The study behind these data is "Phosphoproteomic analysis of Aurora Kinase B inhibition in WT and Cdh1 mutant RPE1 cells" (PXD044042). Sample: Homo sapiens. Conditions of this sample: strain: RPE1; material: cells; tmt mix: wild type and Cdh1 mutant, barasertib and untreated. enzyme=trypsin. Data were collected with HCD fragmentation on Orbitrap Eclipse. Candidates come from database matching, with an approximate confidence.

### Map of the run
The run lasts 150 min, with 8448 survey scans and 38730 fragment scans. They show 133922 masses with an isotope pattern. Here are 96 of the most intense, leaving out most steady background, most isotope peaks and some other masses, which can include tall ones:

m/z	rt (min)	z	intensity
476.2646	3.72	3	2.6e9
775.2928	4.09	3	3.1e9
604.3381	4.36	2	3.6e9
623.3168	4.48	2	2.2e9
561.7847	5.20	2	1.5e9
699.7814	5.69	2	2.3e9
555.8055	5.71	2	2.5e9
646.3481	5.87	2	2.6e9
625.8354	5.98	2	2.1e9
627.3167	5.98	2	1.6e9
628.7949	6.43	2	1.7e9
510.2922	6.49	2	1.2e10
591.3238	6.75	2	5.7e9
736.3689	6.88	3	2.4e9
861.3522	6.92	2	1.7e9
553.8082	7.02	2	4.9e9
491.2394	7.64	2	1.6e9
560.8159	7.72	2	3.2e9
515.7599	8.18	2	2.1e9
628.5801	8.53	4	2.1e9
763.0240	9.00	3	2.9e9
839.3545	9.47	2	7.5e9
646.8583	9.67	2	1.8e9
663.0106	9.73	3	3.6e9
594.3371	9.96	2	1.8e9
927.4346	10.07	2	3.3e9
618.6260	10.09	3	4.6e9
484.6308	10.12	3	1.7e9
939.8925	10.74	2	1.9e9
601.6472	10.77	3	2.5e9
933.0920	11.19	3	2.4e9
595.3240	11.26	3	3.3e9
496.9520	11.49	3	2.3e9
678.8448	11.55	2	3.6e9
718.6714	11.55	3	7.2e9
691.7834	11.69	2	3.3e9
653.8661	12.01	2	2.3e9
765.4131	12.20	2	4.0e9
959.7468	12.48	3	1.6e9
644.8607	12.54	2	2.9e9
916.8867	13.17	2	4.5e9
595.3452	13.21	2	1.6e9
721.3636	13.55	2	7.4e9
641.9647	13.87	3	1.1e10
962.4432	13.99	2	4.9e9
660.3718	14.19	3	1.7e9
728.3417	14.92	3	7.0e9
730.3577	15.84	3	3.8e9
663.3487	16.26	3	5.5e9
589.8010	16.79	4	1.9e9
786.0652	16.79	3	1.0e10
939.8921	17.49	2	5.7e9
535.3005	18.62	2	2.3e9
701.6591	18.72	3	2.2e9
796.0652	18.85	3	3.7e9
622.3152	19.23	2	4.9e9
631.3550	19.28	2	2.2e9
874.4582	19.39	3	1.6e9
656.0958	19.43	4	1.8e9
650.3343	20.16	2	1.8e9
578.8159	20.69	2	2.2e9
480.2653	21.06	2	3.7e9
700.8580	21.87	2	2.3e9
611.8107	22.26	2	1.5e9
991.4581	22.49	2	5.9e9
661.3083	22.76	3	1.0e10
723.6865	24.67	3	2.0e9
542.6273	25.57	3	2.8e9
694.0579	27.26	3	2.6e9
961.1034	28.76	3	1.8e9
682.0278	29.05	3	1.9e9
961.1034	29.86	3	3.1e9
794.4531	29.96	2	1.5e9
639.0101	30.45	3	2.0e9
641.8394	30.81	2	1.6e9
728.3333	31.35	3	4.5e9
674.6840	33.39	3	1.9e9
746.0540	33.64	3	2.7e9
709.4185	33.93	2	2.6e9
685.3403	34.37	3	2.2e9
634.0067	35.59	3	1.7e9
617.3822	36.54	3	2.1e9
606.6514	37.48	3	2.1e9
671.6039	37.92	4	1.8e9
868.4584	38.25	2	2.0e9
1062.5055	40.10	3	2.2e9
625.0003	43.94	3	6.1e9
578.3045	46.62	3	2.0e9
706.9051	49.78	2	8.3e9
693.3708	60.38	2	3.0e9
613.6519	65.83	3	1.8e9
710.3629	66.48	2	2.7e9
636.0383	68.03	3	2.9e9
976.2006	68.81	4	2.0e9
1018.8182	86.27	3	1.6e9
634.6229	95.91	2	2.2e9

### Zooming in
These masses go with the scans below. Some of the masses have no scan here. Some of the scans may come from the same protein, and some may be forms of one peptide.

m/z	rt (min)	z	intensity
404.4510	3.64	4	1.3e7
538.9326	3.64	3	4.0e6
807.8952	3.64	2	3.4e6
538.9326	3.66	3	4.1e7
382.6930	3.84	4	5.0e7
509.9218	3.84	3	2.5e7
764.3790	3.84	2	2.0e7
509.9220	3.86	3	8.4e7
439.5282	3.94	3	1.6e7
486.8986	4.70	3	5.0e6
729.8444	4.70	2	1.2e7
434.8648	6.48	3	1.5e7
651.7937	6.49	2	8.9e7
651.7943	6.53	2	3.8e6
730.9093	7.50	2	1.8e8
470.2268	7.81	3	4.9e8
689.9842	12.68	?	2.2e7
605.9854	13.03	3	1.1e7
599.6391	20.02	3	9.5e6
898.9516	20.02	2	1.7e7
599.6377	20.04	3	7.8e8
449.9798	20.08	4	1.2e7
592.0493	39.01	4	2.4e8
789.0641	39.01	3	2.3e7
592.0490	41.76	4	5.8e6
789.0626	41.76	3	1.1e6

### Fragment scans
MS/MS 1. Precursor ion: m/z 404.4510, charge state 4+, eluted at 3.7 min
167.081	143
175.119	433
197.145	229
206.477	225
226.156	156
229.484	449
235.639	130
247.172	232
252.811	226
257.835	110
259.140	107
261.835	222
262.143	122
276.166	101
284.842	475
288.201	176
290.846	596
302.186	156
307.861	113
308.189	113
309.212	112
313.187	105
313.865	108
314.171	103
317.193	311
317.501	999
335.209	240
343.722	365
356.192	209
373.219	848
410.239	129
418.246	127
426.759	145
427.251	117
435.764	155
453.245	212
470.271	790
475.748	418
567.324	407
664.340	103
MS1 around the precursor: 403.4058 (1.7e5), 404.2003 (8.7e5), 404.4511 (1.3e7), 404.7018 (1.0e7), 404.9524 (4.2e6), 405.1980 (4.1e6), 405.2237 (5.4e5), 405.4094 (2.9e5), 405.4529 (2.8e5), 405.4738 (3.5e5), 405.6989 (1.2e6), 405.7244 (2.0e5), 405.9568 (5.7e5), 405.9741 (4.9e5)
Interpretation: [TMTpro]-RRS[Phospho]PS[Phospho]PPPTR, probability 0.99
Protein: Serine/arginine repetitive matrix protein 1 (SRRM1, Q8IYB3)
Marked peaks: y1 = 175.119, b2^3 = 206.477, y4^2 = 235.639, y2-NH3 = 259.140, b3^3 = 262.143, y2 = 276.166, b2^2 = 309.212, b3-H3PO4^2 = 343.722, y3-NH3 = 356.192, y3 = 373.219, y4-NH3 = 453.245, y4 = 470.271, b5-H3PO4^2 = 475.748, y5 = 567.324

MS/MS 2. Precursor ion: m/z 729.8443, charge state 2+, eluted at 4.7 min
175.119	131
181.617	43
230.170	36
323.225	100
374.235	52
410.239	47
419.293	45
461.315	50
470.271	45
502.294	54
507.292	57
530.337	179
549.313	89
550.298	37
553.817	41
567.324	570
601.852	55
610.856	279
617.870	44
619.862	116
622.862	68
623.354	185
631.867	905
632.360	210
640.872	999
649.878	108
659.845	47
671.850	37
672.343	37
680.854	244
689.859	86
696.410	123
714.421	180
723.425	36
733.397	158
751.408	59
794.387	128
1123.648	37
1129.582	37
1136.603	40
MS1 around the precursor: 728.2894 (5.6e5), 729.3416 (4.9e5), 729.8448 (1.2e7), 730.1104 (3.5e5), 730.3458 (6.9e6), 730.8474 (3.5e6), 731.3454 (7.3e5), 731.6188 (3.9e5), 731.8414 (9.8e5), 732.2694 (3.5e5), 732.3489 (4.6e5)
Compared with scan 1, the neutral mass is about 156.10 Da lighter. Recurring here: that scan's y1, y4 and y5.
Interpretation: [TMTpro]-RS[Phospho]PS[Phospho]PPPTR, probability 0.99
Protein: Serine/arginine repetitive matrix protein 1 (SRRM1, Q8IYB3)
Marked peaks: y1 = 175.119, b1 = 461.315, y4 = 470.271, b2-H3PO4 = 530.337, y5-H2O = 549.313, y5-NH3 = 550.298, y5 = 567.324, precursor-H3PO4^2 = 680.854, y7-H3PO4 = 733.397, b4-H3PO4 = 794.387

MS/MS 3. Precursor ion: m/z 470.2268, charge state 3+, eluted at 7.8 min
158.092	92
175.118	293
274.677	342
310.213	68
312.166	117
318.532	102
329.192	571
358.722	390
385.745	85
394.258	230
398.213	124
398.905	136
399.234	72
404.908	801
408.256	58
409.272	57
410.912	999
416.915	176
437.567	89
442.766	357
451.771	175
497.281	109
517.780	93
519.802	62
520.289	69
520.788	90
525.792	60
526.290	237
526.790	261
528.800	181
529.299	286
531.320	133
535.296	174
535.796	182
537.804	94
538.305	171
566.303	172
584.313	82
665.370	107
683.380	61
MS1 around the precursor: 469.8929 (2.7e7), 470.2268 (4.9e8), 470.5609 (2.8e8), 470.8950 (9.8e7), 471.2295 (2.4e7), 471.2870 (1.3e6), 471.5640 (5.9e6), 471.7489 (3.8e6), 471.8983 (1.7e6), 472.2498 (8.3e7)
Interpretation: [TMTpro]-SRVS[Phospho]VS[Phospho]PGR, probability 0.75 or [TMTpro]-S[Phospho]RVSVS[Phospho]PGR, probability 0.25
The peaks do not settle the modification site.
Protein: Serine/arginine repetitive matrix protein 1 (SRRM1, Q8IYB3)
Marked peaks (best match): y1-NH3 = 158.092, y1 = 175.118, b2^2 = 274.677, y3-NH3 = 312.166, y3 = 329.192, b4-H3PO4^2 = 358.722, y4-H3PO4 = 398.213, b5-H3PO4^2 = 408.256, precursor-H3PO4^3 = 437.567, y5-H3PO4 = 497.281, b2-NH3 = 531.320

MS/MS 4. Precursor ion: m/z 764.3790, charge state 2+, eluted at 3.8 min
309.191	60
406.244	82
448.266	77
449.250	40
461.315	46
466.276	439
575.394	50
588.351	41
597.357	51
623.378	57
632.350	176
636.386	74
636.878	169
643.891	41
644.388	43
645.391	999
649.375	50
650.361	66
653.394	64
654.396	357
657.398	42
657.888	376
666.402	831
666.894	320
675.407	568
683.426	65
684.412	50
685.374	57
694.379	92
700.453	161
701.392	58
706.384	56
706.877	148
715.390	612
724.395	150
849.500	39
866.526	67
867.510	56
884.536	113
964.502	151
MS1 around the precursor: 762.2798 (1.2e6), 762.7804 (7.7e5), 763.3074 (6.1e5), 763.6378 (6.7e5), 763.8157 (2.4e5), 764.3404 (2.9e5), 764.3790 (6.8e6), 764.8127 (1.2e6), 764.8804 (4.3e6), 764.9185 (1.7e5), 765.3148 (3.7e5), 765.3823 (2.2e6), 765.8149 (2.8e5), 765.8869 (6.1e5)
Interpretation: [TMTpro]-RRT[Phospho]PS[Phospho]PPPR, probability 0.90
Protein: Serine/arginine repetitive matrix protein 1 (SRRM1, Q8IYB3)
Marked peaks: y4-H2O = 448.266, y4-NH3 = 449.250, b1 = 461.315, y4 = 466.276, y6-H3PO4 = 632.350, b3-H3PO4 = 700.453, precursor-H3PO4^2 = 715.390, b5-H3PO4 = 964.502

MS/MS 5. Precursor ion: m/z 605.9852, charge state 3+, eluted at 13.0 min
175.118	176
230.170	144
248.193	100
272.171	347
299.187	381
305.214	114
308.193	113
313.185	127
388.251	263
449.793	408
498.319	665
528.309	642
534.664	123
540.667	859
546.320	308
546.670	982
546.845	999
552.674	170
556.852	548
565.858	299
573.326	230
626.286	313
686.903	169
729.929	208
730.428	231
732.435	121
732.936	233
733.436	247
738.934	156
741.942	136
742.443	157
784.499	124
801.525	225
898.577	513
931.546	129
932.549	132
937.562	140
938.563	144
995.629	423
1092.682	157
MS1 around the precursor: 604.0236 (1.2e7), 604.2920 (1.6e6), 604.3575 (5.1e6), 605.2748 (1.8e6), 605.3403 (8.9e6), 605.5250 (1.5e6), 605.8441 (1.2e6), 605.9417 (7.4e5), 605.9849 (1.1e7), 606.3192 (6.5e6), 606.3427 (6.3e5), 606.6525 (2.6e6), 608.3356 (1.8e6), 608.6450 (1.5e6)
Interpretation: [TMTpro]-T[Phospho]AS[Phospho]PPPPPK[TMTpro]R, probability 0.99
Protein: Serine/arginine repetitive matrix protein 1 (SRRM1, Q8IYB3)
Marked peaks: y1 = 175.118, whole tag = 305.214, y5^2 = 449.793, y6^2 = 498.319, y7^2 = 546.845, precursor-H3PO4^3 = 573.326, b3-H3PO4 = 626.286, y4-NH3 = 784.499, y4 = 801.525, y5 = 898.577, y6 = 995.629, y7 = 1092.682

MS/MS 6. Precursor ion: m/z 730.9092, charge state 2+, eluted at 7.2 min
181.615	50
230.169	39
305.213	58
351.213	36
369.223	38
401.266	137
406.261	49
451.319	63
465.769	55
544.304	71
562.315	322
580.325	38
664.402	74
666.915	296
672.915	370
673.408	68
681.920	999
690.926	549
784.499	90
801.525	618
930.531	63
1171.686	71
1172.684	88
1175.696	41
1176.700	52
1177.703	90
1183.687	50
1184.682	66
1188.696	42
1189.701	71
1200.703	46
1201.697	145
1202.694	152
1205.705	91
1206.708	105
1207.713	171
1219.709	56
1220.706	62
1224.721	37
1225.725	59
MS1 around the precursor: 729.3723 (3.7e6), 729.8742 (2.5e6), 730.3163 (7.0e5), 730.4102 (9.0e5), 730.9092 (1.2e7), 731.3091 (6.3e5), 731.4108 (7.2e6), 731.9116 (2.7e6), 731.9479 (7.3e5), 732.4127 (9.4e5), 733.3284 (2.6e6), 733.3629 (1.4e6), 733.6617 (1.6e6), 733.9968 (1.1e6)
Interpretation: [TMTpro]-TSS[Phospho]PPRK[TMTpro], probability 0.80 or [TMTpro]-TS[Phospho]SPPRK[TMTpro], probability 0.05 or none of these, probability 0.15
The peaks do not settle the modification site.
Protein: Serine/arginine repetitive matrix protein 1 (SRRM1, Q8IYB3)
Marked peaks (best match): whole tag = 305.213, internal-PPR = 351.213, y4^2 = 401.266, b1 = 406.261, y1 = 451.319, b3-H3PO4 = 562.315, precursor-H3PO4^2 = 681.920, y4-NH3 = 784.499, y4 = 801.525

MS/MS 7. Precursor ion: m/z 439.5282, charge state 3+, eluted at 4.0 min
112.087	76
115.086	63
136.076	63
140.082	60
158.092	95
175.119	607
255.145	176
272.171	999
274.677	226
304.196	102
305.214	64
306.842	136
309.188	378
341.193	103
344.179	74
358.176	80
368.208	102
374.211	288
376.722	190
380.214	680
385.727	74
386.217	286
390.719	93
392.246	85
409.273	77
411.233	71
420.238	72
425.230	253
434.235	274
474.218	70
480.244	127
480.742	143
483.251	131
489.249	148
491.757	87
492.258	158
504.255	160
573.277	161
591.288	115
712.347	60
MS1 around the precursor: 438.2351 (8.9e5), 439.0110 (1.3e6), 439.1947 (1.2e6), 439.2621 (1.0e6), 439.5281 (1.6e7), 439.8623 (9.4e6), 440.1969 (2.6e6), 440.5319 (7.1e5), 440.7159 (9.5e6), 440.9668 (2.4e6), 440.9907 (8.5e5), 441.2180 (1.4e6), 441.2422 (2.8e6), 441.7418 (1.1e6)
Interpretation: [TMTpro]-SRS[Phospho]YS[Phospho]PR, probability 0.75 or none of these, probability 0.25
Protein: Serine/arginine repetitive matrix protein 1 (SRRM1, Q8IYB3) (or a close relative), if the peptide is right
Marked peaks: immonium R-NH3 = 112.087, immonium Y = 136.076, y1-NH3 = 158.092, y1 = 175.119, y2-NH3 = 255.145, y2 = 272.171, b2^2 = 274.677, whole tag = 305.214, b3-H3PO4^2 = 309.188, y3-H3PO4 = 341.193, b3^2 = 358.176, b4-H3PO4^2 = 390.719, b1 = 392.246, b5-H3PO4^2 = 474.218, y4-H3PO4 = 504.255

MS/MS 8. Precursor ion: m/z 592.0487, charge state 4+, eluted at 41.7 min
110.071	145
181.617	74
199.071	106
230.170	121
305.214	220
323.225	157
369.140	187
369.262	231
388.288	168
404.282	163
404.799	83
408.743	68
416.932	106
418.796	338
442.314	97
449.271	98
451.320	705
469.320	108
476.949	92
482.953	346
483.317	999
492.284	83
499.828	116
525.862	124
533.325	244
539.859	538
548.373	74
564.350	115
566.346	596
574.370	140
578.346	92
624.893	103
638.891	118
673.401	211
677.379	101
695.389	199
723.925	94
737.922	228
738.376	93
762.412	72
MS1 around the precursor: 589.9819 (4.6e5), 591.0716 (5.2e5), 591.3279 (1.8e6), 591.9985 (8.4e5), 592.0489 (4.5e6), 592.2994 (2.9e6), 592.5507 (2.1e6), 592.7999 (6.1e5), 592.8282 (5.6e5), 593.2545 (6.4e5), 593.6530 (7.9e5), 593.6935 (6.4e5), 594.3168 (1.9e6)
Interpretation: [TMTpro]-K[TMTpro]VELS[Phospho]ES[Phospho]EEDK[TMTpro], probability 0.99
Protein: Serine/arginine repetitive matrix protein 1 (SRRM1, Q8IYB3)
Marked peaks: whole tag = 305.214, b1^2 = 369.262, b2^2 = 418.796, y1 = 451.320, b3^2 = 483.317, b4^2 = 539.859, y2 = 566.346, b5-H3PO4^2 = 574.370, b6-H3PO4^2 = 638.891, y3-H2O = 677.379, y3 = 695.389

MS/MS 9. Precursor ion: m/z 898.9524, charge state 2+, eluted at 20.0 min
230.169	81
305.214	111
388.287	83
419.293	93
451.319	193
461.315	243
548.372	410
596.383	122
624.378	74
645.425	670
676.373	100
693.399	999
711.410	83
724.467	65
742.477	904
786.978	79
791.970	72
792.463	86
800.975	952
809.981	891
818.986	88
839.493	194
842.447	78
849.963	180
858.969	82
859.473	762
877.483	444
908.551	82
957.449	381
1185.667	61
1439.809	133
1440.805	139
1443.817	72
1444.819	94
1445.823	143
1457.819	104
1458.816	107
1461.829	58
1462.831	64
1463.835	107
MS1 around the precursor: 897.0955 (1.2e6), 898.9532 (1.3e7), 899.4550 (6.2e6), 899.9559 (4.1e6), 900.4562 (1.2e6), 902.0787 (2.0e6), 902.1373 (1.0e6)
Interpretation: [TMTpro]-RYS[Phospho]PS[Phospho]PPPK[TMTpro], probability 0.99
Protein: Serine/arginine repetitive matrix protein 1 (SRRM1, Q8IYB3)
Marked peaks: whole tag = 305.214, y1 = 451.319, b1 = 461.315, y2 = 548.372, a2 = 596.383, b2 = 624.378, y3 = 645.425, b3-H3PO4 = 693.399, y4-H2O = 724.467, y4 = 742.477, precursor-H3PO4^2 = 849.963, y6-H3PO4 = 908.551, b5-H3PO4 = 957.449

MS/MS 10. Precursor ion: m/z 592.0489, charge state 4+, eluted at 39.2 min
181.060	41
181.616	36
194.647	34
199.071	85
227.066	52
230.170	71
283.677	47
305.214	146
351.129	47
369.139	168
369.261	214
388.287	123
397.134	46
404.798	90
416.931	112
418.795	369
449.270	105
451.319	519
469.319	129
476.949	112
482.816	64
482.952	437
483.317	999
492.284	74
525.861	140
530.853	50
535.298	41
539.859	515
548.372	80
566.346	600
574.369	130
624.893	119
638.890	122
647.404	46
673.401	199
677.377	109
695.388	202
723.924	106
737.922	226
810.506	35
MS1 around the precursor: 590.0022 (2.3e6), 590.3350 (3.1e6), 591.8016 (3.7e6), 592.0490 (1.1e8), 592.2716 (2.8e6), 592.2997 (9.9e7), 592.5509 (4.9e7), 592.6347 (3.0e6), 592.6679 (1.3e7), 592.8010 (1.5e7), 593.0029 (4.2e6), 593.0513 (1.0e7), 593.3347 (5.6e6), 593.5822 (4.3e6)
Same precursor as scan 8, but 2 min earlier. Shared peaks include scan 8's b1^2, b2^2, b3^2, b4^2, y1, y2 and y3.
Interpretation: [TMTpro]-K[TMTpro]VELS[Phospho]ES[Phospho]EEDK[TMTpro], probability 0.99
Protein: Serine/arginine repetitive matrix protein 1 (SRRM1, Q8IYB3)
Marked peaks: y2^2 = 283.677, whole tag = 305.214, b1^2 = 369.261, b2^2 = 418.795, y1 = 451.319, b3^2 = 483.317, b4-H2O^2 = 530.853, b4^2 = 539.859, y2 = 566.346, b5-H3PO4^2 = 574.369, b6-H3PO4^2 = 638.890, y3-H2O = 677.377, y3 = 695.388

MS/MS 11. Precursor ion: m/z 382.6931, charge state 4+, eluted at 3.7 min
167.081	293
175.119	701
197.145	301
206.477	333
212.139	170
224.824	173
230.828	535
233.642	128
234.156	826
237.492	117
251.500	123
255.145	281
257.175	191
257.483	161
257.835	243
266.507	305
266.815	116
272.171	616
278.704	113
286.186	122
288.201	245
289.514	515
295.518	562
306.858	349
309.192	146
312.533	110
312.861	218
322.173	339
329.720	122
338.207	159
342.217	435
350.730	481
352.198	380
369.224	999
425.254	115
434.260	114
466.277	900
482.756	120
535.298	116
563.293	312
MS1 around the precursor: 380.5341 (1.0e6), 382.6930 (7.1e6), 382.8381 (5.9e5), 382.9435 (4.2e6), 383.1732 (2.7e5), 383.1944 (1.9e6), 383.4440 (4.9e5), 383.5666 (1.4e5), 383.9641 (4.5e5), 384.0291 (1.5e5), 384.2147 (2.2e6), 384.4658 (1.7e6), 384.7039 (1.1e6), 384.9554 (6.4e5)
Interpretation: [TMTpro]-RRT[Phospho]PS[Phospho]PPPR, probability 0.99
Protein: Serine/arginine repetitive matrix protein 1 (SRRM1, Q8IYB3)
Marked peaks: y1 = 175.119, b2^3 = 206.477, y4^2 = 233.642, y2-NH3 = 255.145, b3^3 = 266.815, y2 = 272.171, b3-H3PO4^2 = 350.730, y3-NH3 = 352.198, y3 = 369.224, y4 = 466.277, b5-H3PO4^2 = 482.756, y5-H3PO4 = 535.298

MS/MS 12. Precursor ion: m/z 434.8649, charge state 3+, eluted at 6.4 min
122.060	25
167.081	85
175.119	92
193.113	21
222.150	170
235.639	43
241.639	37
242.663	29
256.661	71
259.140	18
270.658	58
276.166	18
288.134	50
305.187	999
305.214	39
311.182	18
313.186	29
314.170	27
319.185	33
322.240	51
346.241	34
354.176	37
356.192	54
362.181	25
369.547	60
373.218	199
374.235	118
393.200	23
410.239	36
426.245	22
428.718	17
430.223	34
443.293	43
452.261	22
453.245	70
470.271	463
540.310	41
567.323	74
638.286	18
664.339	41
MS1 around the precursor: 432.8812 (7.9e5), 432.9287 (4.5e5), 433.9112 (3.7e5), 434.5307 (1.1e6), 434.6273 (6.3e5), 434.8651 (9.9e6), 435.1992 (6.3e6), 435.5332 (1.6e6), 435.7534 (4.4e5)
Relative to scan 2, the neutral mass is about 156.10 Da lighter. The peaks in common include that scan's y1, y4 and y5.
Interpretation: [TMTpro]-S[Phospho]PS[Phospho]PPPTR, probability 0.99
Protein: Serine/arginine repetitive matrix protein 1 (SRRM1, Q8IYB3)
Marked peaks: y1 = 175.119, y4^2 = 235.639, y2-NH3 = 259.140, y2 = 276.166, whole tag = 305.214, y3-NH3 = 356.192, y3 = 373.218, y4-H2O = 452.261, y4-NH3 = 453.245, y4 = 470.271, y5 = 567.323, b3-H3PO4 = 638.286

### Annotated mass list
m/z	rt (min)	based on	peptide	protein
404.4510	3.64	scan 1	[TMTpro]-RRS[Phospho]PS[Phospho]PPPTR	SRRM1
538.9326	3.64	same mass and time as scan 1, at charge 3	[TMTpro]-RRS[Phospho]PS[Phospho]PPPTR	SRRM1
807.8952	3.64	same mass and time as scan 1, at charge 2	[TMTpro]-RRS[Phospho]PS[Phospho]PPPTR	SRRM1
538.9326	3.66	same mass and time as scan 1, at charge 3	[TMTpro]-RRS[Phospho]PS[Phospho]PPPTR	SRRM1
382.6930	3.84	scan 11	[TMTpro]-RRT[Phospho]PS[Phospho]PPPR	SRRM1
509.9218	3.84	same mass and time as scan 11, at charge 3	[TMTpro]-RRT[Phospho]PS[Phospho]PPPR	SRRM1
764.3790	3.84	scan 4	[TMTpro]-RRT[Phospho]PS[Phospho]PPPR	SRRM1
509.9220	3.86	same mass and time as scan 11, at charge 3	[TMTpro]-RRT[Phospho]PS[Phospho]PPPR	SRRM1
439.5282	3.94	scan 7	[TMTpro]-SRS[Phospho]YS[Phospho]PR (uncertain)	SRRM1 (or a close relative), if the peptide is right
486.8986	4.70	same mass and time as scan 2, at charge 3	[TMTpro]-RS[Phospho]PS[Phospho]PPPTR	SRRM1
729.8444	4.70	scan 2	[TMTpro]-RS[Phospho]PS[Phospho]PPPTR	SRRM1
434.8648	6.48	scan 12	[TMTpro]-S[Phospho]PS[Phospho]PPPTR	SRRM1
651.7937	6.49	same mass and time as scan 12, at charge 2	[TMTpro]-S[Phospho]PS[Phospho]PPPTR	SRRM1
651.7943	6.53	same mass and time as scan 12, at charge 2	[TMTpro]-S[Phospho]PS[Phospho]PPPTR	SRRM1
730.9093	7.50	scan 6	[TMTpro]-TSS[Phospho]PPRK[TMTpro] (site uncertain)	SRRM1
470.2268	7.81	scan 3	[TMTpro]-SRVS[Phospho]VS[Phospho]PGR (site uncertain)	SRRM1
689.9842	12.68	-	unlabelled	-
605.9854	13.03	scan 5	[TMTpro]-T[Phospho]AS[Phospho]PPPPPK[TMTpro]R	SRRM1
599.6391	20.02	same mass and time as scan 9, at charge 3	[TMTpro]-RYS[Phospho]PS[Phospho]PPPK[TMTpro]	SRRM1
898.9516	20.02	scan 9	[TMTpro]-RYS[Phospho]PS[Phospho]PPPK[TMTpro]	SRRM1
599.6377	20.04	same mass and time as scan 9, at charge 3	[TMTpro]-RYS[Phospho]PS[Phospho]PPPK[TMTpro]	SRRM1
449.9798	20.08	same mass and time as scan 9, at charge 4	[TMTpro]-RYS[Phospho]PS[Phospho]PPPK[TMTpro]	SRRM1
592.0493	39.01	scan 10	[TMTpro]-K[TMTpro]VELS[Phospho]ES[Phospho]EEDK[TMTpro]	SRRM1
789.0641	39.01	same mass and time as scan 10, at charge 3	[TMTpro]-K[TMTpro]VELS[Phospho]ES[Phospho]EEDK[TMTpro]	SRRM1
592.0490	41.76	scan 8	[TMTpro]-K[TMTpro]VELS[Phospho]ES[Phospho]EEDK[TMTpro]	SRRM1
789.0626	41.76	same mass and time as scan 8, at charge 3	[TMTpro]-K[TMTpro]VELS[Phospho]ES[Phospho]EEDK[TMTpro]	SRRM1

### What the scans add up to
- Scans 1, 2, 3, 4, 5, 6, 8, 9, 10, 11 and 12: 9 peptides of Serine/arginine repetitive matrix protein 1 (SRRM1, Q8IYB3). These scans cover residues 378-384, 426-434, 459-469, 547-556, 579-587, 603-611 and 614-623 of its 904 residues. Scan 7 may belong here too.